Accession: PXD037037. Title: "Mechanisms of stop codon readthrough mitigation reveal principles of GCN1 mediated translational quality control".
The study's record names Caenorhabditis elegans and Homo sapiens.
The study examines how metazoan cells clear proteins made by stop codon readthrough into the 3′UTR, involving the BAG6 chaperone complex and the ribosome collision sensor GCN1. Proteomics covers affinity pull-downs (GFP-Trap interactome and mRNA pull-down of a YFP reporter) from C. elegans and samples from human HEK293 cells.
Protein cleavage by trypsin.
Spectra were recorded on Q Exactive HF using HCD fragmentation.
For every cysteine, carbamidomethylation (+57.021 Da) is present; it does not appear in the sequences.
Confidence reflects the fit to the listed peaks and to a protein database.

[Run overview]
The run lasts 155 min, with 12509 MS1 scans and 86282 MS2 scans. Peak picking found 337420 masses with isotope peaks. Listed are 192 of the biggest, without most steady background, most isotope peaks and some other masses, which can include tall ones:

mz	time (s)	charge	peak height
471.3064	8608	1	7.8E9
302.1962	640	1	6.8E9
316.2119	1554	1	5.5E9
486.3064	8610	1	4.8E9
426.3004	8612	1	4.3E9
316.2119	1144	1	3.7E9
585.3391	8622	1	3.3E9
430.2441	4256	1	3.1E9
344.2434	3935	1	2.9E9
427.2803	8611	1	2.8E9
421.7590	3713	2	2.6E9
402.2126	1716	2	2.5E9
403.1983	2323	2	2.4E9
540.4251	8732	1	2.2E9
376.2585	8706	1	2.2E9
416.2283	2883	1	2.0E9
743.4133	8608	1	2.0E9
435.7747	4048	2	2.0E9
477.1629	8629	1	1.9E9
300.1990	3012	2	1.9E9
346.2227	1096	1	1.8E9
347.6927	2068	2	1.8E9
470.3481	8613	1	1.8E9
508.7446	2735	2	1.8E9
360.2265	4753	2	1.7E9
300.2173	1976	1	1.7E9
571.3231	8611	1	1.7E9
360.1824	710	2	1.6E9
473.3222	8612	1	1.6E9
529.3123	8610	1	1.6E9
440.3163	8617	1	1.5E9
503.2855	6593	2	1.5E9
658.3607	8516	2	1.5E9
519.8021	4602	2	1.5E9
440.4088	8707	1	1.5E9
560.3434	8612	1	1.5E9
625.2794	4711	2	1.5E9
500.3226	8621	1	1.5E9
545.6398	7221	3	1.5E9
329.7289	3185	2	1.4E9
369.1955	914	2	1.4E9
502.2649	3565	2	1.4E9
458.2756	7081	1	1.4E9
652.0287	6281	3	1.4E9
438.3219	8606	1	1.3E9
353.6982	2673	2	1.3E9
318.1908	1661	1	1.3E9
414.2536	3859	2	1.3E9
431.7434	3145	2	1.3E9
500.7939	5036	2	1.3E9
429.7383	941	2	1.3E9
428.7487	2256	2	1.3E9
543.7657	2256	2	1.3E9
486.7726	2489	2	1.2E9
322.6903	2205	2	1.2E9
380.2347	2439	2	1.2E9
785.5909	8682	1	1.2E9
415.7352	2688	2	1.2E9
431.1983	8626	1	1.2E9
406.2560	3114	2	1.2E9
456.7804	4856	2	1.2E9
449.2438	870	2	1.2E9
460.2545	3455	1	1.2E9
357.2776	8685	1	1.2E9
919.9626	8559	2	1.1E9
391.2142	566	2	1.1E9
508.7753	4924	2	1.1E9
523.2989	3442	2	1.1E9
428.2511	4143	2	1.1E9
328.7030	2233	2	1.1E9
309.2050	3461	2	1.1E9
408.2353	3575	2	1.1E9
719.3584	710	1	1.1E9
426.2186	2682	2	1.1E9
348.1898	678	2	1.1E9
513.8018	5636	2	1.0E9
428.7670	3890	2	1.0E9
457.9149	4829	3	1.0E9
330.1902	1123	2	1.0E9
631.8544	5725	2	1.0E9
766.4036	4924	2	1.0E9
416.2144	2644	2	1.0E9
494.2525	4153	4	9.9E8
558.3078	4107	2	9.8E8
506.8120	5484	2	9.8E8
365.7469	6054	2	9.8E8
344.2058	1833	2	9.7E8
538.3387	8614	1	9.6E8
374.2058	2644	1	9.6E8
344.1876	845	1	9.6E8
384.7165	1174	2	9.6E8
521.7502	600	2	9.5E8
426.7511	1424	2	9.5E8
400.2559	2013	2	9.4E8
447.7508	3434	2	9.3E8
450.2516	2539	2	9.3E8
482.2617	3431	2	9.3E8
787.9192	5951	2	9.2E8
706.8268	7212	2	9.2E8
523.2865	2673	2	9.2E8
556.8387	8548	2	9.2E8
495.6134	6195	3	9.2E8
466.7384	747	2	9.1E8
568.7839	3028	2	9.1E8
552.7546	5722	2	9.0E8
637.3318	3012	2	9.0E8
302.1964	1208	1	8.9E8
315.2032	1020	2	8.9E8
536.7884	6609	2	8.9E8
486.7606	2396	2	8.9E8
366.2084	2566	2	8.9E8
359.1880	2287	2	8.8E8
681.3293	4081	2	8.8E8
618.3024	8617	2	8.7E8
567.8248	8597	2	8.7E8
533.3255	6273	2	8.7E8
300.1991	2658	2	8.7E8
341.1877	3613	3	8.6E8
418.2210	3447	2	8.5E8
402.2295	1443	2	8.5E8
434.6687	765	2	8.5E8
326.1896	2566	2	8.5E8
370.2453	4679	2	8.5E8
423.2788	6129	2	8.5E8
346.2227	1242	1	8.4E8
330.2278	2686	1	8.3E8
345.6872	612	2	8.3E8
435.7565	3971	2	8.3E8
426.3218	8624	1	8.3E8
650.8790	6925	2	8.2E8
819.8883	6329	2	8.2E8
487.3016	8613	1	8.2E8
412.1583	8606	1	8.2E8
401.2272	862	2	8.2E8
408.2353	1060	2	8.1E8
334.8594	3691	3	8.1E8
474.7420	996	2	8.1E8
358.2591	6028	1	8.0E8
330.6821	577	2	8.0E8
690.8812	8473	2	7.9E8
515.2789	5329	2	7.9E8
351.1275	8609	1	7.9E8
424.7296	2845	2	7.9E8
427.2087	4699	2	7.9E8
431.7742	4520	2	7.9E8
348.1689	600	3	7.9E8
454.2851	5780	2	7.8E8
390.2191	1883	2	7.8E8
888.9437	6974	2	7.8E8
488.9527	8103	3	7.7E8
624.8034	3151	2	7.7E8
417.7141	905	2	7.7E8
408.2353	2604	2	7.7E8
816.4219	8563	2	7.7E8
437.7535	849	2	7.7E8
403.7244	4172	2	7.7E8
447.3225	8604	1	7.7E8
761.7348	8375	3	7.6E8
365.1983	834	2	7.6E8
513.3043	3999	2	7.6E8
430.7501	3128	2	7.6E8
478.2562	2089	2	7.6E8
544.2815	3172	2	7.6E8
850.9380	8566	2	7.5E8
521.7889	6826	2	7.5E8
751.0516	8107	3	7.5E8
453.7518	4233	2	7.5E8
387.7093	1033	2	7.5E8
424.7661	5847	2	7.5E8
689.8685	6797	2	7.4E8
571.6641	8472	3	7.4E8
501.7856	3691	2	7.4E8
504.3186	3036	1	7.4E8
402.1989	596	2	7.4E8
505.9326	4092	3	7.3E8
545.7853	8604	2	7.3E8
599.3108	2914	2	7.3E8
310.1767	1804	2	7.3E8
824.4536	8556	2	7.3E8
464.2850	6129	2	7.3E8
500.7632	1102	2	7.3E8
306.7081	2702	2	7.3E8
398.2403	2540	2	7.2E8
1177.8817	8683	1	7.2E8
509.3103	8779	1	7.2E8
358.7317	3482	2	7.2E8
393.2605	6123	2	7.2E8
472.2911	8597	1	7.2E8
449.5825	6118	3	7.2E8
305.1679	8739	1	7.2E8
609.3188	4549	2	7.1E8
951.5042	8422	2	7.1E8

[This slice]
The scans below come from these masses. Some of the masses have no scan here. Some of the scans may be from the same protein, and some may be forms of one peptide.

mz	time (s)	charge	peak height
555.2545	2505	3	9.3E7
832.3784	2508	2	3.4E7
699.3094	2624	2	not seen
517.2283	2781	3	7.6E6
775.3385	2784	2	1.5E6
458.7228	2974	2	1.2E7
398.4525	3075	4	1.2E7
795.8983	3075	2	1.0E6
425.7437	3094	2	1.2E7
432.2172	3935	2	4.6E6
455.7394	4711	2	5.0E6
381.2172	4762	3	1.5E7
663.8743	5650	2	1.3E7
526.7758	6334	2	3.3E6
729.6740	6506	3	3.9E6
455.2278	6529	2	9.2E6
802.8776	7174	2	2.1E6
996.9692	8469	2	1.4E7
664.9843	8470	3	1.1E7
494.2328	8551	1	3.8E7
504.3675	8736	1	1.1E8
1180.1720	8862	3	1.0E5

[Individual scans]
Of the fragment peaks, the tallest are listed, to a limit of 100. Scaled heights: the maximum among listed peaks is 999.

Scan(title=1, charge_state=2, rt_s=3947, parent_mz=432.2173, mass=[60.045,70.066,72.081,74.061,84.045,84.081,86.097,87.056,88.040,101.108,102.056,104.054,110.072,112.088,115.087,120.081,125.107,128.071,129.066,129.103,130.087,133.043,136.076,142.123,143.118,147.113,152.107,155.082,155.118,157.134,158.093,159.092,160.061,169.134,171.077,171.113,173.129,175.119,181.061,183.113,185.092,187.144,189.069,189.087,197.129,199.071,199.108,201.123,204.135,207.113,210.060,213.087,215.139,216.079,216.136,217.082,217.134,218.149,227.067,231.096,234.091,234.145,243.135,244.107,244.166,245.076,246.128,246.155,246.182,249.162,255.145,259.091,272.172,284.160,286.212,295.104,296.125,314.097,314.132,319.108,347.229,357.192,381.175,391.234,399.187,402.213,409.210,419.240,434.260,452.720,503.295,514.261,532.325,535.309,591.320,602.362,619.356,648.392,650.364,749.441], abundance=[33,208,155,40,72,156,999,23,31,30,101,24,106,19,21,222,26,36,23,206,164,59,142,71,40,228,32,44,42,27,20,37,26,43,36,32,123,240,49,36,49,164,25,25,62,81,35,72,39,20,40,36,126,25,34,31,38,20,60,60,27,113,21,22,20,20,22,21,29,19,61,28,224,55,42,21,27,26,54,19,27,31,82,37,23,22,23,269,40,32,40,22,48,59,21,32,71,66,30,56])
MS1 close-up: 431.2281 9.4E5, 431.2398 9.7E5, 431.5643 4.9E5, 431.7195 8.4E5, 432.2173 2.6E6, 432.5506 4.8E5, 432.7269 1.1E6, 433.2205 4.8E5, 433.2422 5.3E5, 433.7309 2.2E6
Top hit: EDSIFPR
P(correct): 0.99
Source protein: Innexin-2 (inx-2, Q9U3K5)
Peak labels: 175.119: y1; 272.172: y2; 419.240: y3; 532.325: y4; 619.356: y5; 245.076: b2; 158.093: y1-NH3; 255.145: y2-NH3; 402.213: y3-NH3; 227.067: b2-H2O; 314.097: b3-H2O; 102.056: a1; 217.082: a2; 60.045: imm. S; 70.066: imm. P; 84.045: imm. E-H2O; 86.097: imm. L/I; 88.040: imm. D; 112.088: imm. R-NH3; 120.081: imm. F

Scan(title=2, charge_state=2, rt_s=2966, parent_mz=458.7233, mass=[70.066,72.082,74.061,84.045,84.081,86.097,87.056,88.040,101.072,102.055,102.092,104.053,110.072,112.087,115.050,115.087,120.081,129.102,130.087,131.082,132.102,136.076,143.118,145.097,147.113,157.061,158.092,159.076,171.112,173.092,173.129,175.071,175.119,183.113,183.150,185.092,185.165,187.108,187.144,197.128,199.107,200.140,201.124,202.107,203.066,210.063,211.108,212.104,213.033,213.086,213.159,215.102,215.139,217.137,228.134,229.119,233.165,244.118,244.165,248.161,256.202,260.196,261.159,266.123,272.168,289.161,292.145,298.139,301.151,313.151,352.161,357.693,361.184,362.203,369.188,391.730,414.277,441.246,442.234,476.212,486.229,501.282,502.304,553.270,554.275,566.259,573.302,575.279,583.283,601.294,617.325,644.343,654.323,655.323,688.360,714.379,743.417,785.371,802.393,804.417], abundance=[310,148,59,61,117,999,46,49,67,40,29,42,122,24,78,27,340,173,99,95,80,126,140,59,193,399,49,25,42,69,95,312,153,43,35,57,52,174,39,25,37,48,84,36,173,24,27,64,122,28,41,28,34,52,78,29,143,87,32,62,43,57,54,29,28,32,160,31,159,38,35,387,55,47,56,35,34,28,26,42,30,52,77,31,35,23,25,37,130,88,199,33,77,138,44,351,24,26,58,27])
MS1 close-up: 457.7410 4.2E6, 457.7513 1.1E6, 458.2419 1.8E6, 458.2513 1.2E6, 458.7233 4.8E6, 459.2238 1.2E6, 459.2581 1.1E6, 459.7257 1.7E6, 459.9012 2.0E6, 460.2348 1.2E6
Top hit: SDPDRVDL
P(correct): 0.85
Source protein: TBC1 domain family member 15 (tbc-14, A0A164D380)
Peak labels: 132.102: y1; 617.325: y5; 714.379: y6; 357.693: y6++; 203.066: b2; 229.119: y2-H2O; 175.071: a2; 369.188: int PDR; 486.229: int DRVD; 583.283: int PDRVD; 70.066: imm. P; 72.082: imm. V; 86.097: imm. L/I; 88.040: imm. D; 112.087: imm. R-NH3

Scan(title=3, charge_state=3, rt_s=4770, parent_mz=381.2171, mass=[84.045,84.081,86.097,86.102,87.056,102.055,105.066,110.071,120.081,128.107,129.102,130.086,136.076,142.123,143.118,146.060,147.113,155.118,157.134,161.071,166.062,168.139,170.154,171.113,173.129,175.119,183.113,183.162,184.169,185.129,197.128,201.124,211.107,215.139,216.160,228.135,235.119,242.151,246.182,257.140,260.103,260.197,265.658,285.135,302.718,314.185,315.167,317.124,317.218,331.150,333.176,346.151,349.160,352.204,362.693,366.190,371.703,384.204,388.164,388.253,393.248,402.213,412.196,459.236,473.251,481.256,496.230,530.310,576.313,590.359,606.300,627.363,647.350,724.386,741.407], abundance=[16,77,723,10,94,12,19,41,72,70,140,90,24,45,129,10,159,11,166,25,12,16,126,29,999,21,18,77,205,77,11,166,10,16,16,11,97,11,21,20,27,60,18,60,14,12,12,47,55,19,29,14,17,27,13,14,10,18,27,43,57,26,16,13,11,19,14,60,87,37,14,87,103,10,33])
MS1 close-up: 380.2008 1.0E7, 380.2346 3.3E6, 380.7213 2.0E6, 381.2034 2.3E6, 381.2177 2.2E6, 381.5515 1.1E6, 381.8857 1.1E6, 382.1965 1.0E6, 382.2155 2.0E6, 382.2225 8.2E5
Top hit: no confident match

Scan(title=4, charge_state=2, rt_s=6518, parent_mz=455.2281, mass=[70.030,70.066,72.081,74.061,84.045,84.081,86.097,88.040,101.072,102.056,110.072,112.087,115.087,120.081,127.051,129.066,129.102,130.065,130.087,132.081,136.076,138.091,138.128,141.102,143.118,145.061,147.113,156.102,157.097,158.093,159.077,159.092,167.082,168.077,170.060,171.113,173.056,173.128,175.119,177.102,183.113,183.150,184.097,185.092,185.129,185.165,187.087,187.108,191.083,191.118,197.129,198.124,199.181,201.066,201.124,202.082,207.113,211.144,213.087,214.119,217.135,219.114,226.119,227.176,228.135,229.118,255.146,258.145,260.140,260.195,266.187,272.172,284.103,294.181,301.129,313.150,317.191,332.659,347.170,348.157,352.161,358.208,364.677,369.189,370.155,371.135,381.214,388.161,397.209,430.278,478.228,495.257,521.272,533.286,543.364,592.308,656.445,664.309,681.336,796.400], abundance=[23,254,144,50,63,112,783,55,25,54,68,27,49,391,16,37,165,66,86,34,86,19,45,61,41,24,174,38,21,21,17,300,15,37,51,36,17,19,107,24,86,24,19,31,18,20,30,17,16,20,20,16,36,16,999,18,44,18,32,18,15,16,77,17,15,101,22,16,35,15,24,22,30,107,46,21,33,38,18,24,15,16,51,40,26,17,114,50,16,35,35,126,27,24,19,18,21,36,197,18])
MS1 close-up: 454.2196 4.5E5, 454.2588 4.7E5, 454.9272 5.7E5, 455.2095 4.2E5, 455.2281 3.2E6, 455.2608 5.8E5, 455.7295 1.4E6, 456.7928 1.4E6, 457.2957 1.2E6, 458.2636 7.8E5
Top hit: DLWNSFK
P(correct): 0.95
Source protein: TBC1 domain family member 15 (tbc-14, A0A164D380)
Peak labels: 147.113: y1; 294.181: y2; 381.214: y3; 495.257: y4; 681.336: y5; 229.118: b2; 129.102: y1-H2O; 130.087: y1-NH3; 478.228: y4-NH3; 664.309: y5-NH3; 332.659: y5-NH3++; 88.040: a1; 201.124: a2; 202.082: int NS; 301.129: int WN; 388.161: int WNS; 84.081: imm. K-NH3; 86.097: imm. L/I; 120.081: imm. F; 159.092: imm. W

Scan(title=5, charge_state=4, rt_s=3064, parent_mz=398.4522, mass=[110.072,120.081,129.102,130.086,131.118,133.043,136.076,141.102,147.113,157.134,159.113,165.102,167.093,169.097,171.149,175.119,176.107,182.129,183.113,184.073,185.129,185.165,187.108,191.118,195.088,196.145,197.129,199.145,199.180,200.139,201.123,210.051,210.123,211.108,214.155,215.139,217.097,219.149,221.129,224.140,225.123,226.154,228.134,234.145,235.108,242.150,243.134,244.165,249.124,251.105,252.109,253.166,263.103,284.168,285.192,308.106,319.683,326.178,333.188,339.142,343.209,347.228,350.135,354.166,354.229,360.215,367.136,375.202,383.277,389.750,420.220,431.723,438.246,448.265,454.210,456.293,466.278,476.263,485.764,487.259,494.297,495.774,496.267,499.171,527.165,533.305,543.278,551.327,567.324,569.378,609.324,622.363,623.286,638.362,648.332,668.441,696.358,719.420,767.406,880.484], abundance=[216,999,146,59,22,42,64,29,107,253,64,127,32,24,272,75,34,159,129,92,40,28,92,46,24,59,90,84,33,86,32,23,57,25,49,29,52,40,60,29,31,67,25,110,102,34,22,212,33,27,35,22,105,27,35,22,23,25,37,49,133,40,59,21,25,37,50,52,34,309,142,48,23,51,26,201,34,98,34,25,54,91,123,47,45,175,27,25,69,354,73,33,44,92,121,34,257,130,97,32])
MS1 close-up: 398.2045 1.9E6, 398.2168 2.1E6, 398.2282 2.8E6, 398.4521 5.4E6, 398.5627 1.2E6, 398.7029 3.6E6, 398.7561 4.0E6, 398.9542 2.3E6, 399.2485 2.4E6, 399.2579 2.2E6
Top hit: VVFCDGGHPALGHPK
P(correct): 0.99
Source protein: Probable NADH dehydrogenase [ubiquinone] iron-sulfur protein 6, mitochondrial (nduf-6, Q19724)
Peak labels: 147.113: y1; 244.165: y2; 191.118: y3++; 438.246: y4; 551.327: y5; 622.363: y6; 719.420: y7; 360.215: y7++; 485.764: y10++; 543.278: y11++; 623.286: y12++; 199.145: b2; 129.102: y1-H2O; 130.086: y1-NH3; 226.154: y2-H2O; 171.149: a2; 242.150: int ALG; 252.109: int GGH; 367.136: int DGGH; 476.263: int PALGH; 110.072: imm. H; 120.081: imm. F; 133.043: imm. C(cam)

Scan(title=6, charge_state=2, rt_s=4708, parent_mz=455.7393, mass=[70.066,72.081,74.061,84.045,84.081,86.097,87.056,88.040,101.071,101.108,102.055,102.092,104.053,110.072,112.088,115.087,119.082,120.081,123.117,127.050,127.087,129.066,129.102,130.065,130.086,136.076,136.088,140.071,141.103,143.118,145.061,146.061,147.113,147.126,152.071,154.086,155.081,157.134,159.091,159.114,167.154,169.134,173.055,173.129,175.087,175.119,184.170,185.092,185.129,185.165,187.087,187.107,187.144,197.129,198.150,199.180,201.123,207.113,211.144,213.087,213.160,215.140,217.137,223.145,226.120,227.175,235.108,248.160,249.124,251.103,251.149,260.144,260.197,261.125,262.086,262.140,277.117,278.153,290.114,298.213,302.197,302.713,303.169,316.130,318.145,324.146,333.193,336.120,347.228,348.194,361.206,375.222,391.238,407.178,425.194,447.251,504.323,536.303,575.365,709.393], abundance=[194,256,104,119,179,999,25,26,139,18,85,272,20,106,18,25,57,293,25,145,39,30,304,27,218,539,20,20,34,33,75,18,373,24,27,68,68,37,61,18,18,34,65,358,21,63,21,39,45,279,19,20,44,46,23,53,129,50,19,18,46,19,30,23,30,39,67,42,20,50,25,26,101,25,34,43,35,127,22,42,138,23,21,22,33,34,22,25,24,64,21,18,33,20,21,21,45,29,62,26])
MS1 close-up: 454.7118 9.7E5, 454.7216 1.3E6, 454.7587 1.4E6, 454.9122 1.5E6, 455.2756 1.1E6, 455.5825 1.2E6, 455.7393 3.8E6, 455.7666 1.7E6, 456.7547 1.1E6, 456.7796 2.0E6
Top hit: GDYALIMK
P(correct): 0.99
Source protein: Dipeptidyl peptidase 3 (dpt-1, G5ECW7)
Peak labels: 147.113: y1; 278.153: y2; 391.238: y3; 504.323: y4; 575.365: y5; 173.055: b2; 336.120: b3; 129.102: y1-H2O; 130.086: y1-NH3; 260.144: y2-H2O; 261.125: y2-NH3; 145.061: a2; 298.213: int ALI; 348.194: int YAL; 84.081: imm. K-NH3; 86.097: imm. L/I; 88.040: imm. D; 101.108: imm. K; 104.053: imm. M; 136.076: imm. Y

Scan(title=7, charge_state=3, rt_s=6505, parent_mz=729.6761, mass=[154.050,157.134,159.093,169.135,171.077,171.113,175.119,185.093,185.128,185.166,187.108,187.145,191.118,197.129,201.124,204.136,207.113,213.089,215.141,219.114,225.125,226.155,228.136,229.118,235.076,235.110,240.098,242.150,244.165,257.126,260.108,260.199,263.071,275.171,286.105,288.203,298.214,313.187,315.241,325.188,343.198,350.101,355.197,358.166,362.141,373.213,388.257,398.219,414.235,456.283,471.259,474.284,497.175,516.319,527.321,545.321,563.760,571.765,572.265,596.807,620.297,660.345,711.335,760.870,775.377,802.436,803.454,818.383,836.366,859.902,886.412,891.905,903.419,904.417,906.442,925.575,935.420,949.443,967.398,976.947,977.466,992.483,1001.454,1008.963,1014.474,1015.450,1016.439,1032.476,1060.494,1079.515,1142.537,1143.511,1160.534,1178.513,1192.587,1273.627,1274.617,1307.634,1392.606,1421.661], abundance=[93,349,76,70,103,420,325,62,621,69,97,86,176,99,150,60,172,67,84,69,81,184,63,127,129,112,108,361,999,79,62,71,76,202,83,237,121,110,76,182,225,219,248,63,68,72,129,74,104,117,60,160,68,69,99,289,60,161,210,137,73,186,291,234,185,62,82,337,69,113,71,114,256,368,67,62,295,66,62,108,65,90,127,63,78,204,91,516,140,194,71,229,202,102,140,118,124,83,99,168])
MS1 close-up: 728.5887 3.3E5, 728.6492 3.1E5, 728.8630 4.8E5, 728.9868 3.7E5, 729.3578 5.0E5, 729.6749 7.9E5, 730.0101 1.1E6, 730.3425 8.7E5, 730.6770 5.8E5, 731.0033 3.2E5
Top hit: VAFSM[Oxidation]DVNDLSSFRNDEPK
P(correct): 0.99
Source protein: TBC1 domain family member 15 (tbc-14, A0A164D380)
Peak labels: 244.165: y2; 373.213: y3; 187.108: y3++; 992.483: y8; 1079.515: y9; 1192.587: y10; 596.807: y10++; 1307.634: y11; 1421.661: y12; 711.335: y12++; 760.870: y13++; 818.383: y14++; 891.905: y15++; 935.420: y16++; 1008.963: y17++; 171.113: b2; 226.155: y2-H2O; 355.197: y3-H2O; 859.902: y15-CH4SO++; 903.419: y16-CH4SO++; 1178.513: b11-NH3; 350.101: int SM[Oxidation]D; 362.141: int M[Oxidation]DV; 497.175: int FSM[Oxidation]D

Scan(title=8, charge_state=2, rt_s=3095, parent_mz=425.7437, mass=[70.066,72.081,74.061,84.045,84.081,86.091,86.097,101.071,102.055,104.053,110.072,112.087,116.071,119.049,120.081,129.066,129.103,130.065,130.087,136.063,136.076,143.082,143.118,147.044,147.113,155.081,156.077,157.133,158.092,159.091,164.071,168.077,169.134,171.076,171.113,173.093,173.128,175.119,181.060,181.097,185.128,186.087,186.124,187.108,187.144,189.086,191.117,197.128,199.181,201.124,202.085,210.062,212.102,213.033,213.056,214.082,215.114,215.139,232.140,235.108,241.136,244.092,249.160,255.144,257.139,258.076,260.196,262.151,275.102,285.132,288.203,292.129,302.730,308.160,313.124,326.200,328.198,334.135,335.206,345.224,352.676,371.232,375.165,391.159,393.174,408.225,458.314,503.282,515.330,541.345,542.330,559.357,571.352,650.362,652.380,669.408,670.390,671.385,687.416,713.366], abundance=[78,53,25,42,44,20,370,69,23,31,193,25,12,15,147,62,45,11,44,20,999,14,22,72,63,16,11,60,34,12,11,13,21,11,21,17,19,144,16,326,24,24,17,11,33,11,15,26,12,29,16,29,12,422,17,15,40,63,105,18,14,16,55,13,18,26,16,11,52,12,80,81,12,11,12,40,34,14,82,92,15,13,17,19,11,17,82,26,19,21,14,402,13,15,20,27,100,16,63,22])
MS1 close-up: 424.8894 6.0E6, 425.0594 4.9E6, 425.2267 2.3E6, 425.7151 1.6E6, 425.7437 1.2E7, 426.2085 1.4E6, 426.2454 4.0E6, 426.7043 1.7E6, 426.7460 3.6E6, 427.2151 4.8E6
Top hit: YQTLGIR
P(correct): 0.99
Source protein: Galactosylgalactosylxylosylprotein 3-beta-glucuronosyltransferase (nglcat3, Q4VYA9)
Peak labels: 175.119: y1; 288.203: y2; 345.224: y3; 458.314: y4; 559.357: y5; 687.416: y6; 292.129: b2; 393.174: b3; 158.092: y1-NH3; 328.198: y3-NH3; 541.345: y5-H2O; 542.330: y5-NH3; 669.408: y6-H2O; 670.390: y6-NH3; 335.206: y6-H2O++; 275.102: b2-NH3; 375.165: b3-H2O; 143.118: int LG-CO; 171.113: int LG; 187.144: int TL-CO; 197.128: int TL-H2O; 215.139: int TL; 74.061: imm. T; 84.045: imm. Q-NH3; 86.097: imm. L/I; 101.071: imm. Q; 112.087: imm. R-NH3; 136.076: imm. Y

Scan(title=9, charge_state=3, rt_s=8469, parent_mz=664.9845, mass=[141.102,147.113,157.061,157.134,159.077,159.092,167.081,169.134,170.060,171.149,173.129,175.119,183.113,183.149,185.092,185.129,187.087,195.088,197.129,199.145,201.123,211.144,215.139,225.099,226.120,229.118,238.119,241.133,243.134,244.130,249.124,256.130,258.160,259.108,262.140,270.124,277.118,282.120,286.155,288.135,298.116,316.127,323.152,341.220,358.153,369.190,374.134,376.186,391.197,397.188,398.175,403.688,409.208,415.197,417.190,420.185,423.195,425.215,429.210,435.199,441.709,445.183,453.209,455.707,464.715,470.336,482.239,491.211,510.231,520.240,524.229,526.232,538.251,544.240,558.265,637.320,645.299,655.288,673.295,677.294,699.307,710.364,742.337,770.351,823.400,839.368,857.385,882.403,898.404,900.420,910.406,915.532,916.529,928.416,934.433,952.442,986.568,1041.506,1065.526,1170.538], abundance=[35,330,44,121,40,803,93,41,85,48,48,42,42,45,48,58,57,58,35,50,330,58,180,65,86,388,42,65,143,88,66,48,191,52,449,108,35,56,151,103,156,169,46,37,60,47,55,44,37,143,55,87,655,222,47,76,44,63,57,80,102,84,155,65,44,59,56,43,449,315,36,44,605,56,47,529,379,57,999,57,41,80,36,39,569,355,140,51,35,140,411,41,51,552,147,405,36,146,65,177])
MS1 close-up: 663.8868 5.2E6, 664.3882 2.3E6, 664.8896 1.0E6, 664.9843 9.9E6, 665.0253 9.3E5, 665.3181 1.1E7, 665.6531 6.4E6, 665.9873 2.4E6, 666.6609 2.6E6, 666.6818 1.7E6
Top hit: DLSHGYPSAIEWVEFDK
P(correct): 0.99
Source protein: Thioredoxin domain-containing protein (txdc-12.2, Q9N5S7)
Peak labels: 147.113: y1; 262.140: y2; 409.208: y3; 538.251: y4; 637.320: y5; 823.400: y6; 952.442: y7; 1065.526: y8; 229.118: b2; 453.209: b4; 510.231: b5; 673.295: b6; 770.351: b7; 857.385: b8; 928.416: b9; 464.715: b9++; 1041.506: b10; 1170.538: b11; 244.130: y2-H2O; 391.197: y3-H2O; 520.240: y4-H2O; 403.688: y6-NH3++; 934.433: y7-H2O; 435.199: b4-H2O; 655.288: b6-H2O; 839.368: b8-H2O; 420.185: b8-H2O++; 910.406: b9-H2O; 455.707: b9-H2O++; 201.123: a2; 425.215: a4; 482.239: a5; 645.299: a6; 900.420: a9; 157.134: int AI-CO; 159.077: int SA; 167.081: int PS-H2O; 185.092: int PS; 185.129: int AI; 195.088: int HG; 215.139: int IE-CO; 225.099: int SH; 238.119: int PSA-H2O; 243.134: int IE; 249.124: int EF-CO; 256.130: int PSA; 258.160: int WV-CO; 259.108: int EF-H2O; 277.118: int EF; 282.120: int SHG; 286.155: int WV; 288.135: int EW-CO; 298.116: int EW-H2O; 316.127: int EW; 358.153: int HGY; 376.186: int VEF; 397.188: int EWV-H2O; 415.197: int EWV; 445.183: int SHGY; 491.211: int VEFD; 544.240: int EWVE; 159.092: imm. W

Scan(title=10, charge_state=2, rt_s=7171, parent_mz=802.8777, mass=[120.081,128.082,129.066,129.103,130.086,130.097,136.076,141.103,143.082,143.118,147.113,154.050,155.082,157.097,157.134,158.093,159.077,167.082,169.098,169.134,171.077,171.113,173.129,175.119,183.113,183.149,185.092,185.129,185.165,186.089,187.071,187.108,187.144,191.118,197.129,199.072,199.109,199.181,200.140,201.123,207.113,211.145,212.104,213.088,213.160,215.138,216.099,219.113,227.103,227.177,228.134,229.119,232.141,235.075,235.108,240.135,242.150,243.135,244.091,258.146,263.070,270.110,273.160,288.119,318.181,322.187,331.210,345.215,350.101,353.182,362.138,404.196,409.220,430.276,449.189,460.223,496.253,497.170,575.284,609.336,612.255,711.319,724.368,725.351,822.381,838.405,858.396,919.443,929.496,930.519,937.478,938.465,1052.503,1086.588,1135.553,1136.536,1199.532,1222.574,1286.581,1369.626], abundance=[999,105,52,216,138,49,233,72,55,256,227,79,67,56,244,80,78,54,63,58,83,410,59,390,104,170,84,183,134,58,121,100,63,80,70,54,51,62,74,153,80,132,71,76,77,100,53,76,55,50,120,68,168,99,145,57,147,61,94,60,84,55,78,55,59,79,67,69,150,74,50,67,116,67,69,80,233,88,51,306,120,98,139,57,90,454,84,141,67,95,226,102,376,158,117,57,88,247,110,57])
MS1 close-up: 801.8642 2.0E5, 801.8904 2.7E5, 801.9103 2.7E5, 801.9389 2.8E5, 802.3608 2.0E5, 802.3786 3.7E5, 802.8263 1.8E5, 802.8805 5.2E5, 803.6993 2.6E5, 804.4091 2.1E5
Top hit: VAFSM[Oxidation]DVNDLSSFR at M+1
P(correct): 0.99
Source protein: TBC1 domain family member 15 (tbc-14, A0A164D380)
Peak labels: 175.119: y1; 322.187: y2; 409.220: y3; 496.253: y4; 609.336: y5; 724.368: y6; 838.405: y7; 937.478: y8; 1052.503: y9; 1199.532: y10; 1286.581: y11; 171.113: b2; 318.181: b3; 158.093: y1-NH3; 1222.574: y11-CH4SO; 143.118: a2; 350.101: int SM[Oxidation]D; 362.138: int M[Oxidation]DV; 497.170: int FSM[Oxidation]D; 120.081: imm. F

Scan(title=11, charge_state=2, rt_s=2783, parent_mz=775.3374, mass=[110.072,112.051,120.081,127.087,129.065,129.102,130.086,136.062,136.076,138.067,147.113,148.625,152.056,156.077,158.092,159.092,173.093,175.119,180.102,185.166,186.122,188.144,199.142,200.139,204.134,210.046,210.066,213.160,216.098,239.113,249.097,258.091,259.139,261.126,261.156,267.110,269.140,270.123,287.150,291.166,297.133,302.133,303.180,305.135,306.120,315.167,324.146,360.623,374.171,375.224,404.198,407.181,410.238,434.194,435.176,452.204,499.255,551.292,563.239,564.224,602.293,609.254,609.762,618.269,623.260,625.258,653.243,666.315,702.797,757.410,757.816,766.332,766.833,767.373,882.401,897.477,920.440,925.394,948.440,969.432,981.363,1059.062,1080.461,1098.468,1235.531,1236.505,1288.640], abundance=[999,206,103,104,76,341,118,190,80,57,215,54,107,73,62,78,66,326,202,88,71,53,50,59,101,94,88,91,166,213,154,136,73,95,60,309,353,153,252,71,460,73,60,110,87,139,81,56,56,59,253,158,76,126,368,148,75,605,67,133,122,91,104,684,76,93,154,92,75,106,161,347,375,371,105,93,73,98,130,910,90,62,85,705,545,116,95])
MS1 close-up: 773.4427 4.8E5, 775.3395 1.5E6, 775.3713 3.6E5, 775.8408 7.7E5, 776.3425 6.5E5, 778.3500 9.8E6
Top hit: QWHESDTDFQTR
P(correct): 0.99
Source protein: TBC1 domain family member 15 (tbc-14, A0A164D380)
Peak labels: 175.119: y1; 551.292: y4; 666.315: y5; 767.373: y6; 882.401: y7; 969.432: y8; 1098.468: y9; 1235.531: y10; 618.269: y10++; 452.204: b3; 158.092: y1-NH3; 259.139: y2-NH3; 1080.461: y9-H2O; 609.254: y10-H2O++; 609.762: y10-NH3++; 702.797: y11-NH3++; 297.133: b2-H2O; 434.194: b3-H2O; 435.176: b3-NH3; 563.239: b4-H2O; 564.224: b4-NH3; 981.363: b8-H2O; 287.150: a2; 766.332: precursor-H2O++; 766.833: precursor-NH3++; 239.113: int HE-CO; 249.097: int HE-H2O; 267.110: int HE; 324.146: int WH; 110.072: imm. H; 120.081: imm. F; 159.092: imm. W

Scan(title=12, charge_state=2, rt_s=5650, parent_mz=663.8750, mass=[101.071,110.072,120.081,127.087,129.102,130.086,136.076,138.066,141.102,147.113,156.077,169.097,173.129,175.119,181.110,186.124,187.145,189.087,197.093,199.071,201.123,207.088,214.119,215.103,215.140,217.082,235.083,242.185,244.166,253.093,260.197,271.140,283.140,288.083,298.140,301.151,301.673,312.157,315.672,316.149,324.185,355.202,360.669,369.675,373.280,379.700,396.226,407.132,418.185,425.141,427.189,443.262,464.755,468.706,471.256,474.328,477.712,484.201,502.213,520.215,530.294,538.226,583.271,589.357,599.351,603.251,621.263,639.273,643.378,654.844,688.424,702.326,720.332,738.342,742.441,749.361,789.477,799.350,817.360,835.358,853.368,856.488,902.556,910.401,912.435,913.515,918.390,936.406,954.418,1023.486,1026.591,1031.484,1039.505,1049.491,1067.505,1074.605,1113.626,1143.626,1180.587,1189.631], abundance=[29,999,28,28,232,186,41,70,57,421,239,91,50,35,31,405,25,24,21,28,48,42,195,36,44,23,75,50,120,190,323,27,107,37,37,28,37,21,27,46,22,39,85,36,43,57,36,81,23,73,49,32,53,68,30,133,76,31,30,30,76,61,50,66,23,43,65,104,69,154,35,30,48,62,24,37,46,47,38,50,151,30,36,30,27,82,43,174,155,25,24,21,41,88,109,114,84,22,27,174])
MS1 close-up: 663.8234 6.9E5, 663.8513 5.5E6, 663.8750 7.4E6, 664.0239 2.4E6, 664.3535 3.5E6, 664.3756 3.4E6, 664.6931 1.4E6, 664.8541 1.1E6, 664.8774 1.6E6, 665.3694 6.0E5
Top hit: NVSLGNVISAQPK
P(correct): 0.99
Source protein: Dipeptidyl peptidase 3 (dpt-1, G5ECW7)
Peak labels: 147.113: y1; 244.166: y2; 443.262: y4; 530.294: y5; 643.378: y6; 742.441: y7; 856.488: y8; 913.515: y9; 1026.591: y10; 1113.626: y11; 214.119: b2; 301.151: b3; 471.256: b5; 129.102: y1-H2O; 130.086: y1-NH3; 355.202: y3-NH3; 197.093: b2-NH3; 283.140: b3-H2O; 396.226: b4-H2O; 186.124: a2; 271.140: int GNV; 101.071: imm. Q

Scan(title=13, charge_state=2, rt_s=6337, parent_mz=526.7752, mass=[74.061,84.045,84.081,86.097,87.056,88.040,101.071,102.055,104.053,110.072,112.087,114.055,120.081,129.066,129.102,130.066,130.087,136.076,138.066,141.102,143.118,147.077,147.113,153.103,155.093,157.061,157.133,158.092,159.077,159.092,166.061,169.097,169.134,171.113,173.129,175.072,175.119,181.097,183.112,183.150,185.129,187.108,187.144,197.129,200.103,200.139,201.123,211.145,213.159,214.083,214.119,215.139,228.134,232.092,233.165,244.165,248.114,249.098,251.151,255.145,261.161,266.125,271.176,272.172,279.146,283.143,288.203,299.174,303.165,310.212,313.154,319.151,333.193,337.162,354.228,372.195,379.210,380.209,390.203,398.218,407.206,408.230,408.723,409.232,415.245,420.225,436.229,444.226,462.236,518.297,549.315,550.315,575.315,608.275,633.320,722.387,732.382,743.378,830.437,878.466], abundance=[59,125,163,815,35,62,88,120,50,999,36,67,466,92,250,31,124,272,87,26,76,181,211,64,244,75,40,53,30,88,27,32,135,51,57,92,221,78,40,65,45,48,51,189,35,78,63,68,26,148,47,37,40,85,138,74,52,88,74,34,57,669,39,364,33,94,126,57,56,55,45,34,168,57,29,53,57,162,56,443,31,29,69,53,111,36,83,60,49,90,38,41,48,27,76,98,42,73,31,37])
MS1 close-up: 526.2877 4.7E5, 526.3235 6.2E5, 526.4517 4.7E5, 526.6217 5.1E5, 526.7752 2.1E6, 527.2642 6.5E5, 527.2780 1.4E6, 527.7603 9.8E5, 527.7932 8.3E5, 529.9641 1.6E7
Top hit: SSGVFIEWK
P(correct): 0.95
Source protein: TBC1 domain family member 15 (tbc-14, A0A164D380)
Peak labels: 147.113: y1; 333.193: y2; 462.236: y3; 575.315: y4; 722.387: y5; 878.466: y7; 175.072: b2; 232.092: b3; 129.102: y1-H2O; 130.087: y1-NH3; 444.226: y3-H2O; 157.061: b2-H2O; 214.083: b3-H2O; 313.154: b4-H2O; 147.077: a2; 372.195: int FIE-H2O; 390.203: int FIE; 84.045: imm. E-H2O; 84.081: imm. K-NH3; 86.097: imm. L/I; 102.055: imm. E; 120.081: imm. F; 159.092: imm. W

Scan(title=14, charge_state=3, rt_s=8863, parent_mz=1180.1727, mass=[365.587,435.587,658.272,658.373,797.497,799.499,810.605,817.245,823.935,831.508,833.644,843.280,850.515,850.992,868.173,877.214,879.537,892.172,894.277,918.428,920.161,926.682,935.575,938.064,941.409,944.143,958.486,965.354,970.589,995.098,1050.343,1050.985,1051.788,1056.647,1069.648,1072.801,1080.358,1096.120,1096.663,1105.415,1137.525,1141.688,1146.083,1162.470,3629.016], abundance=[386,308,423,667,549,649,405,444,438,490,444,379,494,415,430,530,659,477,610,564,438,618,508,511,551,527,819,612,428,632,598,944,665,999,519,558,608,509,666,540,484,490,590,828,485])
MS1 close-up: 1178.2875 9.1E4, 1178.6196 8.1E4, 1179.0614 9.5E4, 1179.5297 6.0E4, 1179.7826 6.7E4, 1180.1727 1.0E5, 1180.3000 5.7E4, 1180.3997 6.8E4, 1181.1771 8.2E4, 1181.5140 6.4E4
Top hit: no confident match

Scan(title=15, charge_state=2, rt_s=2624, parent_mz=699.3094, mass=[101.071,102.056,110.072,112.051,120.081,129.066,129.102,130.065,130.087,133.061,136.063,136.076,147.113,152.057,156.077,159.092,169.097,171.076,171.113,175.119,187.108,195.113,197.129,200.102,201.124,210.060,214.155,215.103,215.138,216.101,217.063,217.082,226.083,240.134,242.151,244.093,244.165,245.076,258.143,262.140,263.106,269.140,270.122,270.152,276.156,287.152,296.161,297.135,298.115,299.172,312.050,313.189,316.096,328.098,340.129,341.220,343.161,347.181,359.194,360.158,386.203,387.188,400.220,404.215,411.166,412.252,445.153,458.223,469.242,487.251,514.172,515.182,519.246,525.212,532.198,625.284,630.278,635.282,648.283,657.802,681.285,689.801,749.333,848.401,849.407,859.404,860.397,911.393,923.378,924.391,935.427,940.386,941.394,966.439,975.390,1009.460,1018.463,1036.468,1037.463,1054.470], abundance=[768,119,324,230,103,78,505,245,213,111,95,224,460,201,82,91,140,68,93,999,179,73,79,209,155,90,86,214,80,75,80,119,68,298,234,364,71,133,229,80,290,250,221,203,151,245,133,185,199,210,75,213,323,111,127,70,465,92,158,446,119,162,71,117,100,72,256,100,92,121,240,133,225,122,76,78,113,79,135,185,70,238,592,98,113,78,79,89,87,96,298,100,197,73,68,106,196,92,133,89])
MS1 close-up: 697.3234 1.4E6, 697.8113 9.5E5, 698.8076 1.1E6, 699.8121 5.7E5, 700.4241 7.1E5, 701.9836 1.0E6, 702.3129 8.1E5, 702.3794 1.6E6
Top hit: QWM[Oxidation]SVTEDQEK at M+1
P(correct): 0.99
Source protein: TBC1 domain family member 15 (tbc-14, A0A164D380)
Peak labels: 147.113: y1; 276.156: y2; 404.215: y3; 519.246: y4; 848.401: y7; 935.427: y8; 648.283: b5; 749.333: b6; 129.102: y1-H2O; 130.087: y1-NH3; 258.143: y2-H2O; 386.203: y3-H2O; 387.188: y3-NH3; 297.135: b2-H2O; 298.115: b2-NH3; 445.153: b3-NH3; 630.278: b5-H2O; 975.390: b8-H2O; 101.071: a1; 287.152: a2; 689.801: precursor-H2O++; 102.056: imm. E; 159.092: imm. W; 849.407: y7 M+1

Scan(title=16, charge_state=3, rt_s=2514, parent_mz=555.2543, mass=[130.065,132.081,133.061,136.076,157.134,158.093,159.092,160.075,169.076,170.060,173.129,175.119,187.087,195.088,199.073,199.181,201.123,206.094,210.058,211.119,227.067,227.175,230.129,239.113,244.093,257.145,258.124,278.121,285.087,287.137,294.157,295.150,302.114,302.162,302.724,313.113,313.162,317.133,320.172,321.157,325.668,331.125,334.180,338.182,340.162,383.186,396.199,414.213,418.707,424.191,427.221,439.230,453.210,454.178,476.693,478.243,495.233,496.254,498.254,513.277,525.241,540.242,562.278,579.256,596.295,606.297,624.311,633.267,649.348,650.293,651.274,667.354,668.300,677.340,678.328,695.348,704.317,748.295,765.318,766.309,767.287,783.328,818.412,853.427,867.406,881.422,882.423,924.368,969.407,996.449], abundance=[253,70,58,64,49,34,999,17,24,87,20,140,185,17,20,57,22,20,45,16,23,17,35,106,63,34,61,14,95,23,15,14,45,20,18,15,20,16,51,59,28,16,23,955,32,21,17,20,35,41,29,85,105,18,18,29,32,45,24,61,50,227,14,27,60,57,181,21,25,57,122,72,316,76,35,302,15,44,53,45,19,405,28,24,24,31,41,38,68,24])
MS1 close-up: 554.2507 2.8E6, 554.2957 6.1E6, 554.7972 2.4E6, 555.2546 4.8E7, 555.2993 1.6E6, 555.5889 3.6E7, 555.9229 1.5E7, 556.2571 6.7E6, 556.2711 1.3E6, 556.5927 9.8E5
Top hit: VTHTGQAWDQSDYR
P(correct): 0.99
Source protein: Probable NADH dehydrogenase [ubiquinone] iron-sulfur protein 6, mitochondrial (nduf-6, Q19724)
Peak labels: 175.119: y1; 453.210: y3; 540.242: y4; 668.300: y5; 783.328: y6; 969.407: y7; 201.123: b2; 338.182: b3; 439.230: b4; 496.254: b5; 624.311: b6; 695.348: b7; 881.422: b8; 996.449: b9; 158.093: y1-NH3; 321.157: y2-NH3; 650.293: y5-H2O; 651.274: y5-NH3; 765.318: y6-H2O; 476.693: y7-NH3++; 320.172: b3-H2O; 478.243: b5-H2O; 606.297: b6-H2O; 677.340: b7-H2O; 173.129: a2; 667.354: a7; 853.427: a8; 211.119: int TH-CO; 230.129: int AW-CO; 239.113: int TH; 244.093: int DQ; 258.124: int AW; 287.137: int TGQ; 302.114: int WD; 313.113: int DQS-H2O; 331.125: int DQS; 340.162: int THT; 424.191: int HTGQ; 136.076: imm. Y; 159.092: imm. W

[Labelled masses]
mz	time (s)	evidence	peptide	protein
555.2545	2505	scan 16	VTHTGQAWDQSDYR	nduf-6
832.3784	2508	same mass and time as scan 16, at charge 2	VTHTGQAWDQSDYR	nduf-6
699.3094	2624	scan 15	QWM[Oxidation]SVTEDQEK at M+1	tbc-14
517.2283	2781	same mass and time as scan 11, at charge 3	QWHESDTDFQTR	tbc-14
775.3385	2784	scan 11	QWHESDTDFQTR	tbc-14
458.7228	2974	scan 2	SDPDRVDL	tbc-14
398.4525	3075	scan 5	VVFCDGGHPALGHPK	nduf-6
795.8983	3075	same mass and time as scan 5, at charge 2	VVFCDGGHPALGHPK	nduf-6
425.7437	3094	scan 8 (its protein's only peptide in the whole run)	YQTLGIR	nglcat3 (rests on one peptide)
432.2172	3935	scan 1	EDSIFPR	inx-2
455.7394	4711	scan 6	GDYALIMK	dpt-1
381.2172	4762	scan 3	not assigned	-
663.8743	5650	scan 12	NVSLGNVISAQPK	dpt-1
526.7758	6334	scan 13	SSGVFIEWK	tbc-14
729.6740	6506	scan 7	VAFSM[Oxidation]DVNDLSSFRNDEPK	tbc-14
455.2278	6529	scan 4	DLWNSFK	tbc-14
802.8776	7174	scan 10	VAFSM[Oxidation]DVNDLSSFR at M+1	tbc-14
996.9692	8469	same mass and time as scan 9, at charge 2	DLSHGYPSAIEWVEFDK	txdc-12.2
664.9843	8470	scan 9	DLSHGYPSAIEWVEFDK	txdc-12.2
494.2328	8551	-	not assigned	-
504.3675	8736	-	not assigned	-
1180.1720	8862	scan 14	not assigned	-

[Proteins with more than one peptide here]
- Scans 2, 4, 7, 10, 11, 13 and 15: 7 peptides of TBC1 domain family member 15 (tbc-14, A0A164D380). These scans cover residues 66-74, 110-128, 295-301, 341-352, 366-376 and 623-630 of its 630 residues.
- Scans 5 and 16: 2 peptides of Probable NADH dehydrogenase [ubiquinone] iron-sulfur protein 6, mitochondrial (nduf-6, Q19724). These scans cover residues 42-55 and 88-102 of its 140 residues.
- Scans 6 and 12: 2 peptides of Dipeptidyl peptidase 3 (dpt-1, G5ECW7). These scans cover residues 278-285 and 435-447 of its 745 residues.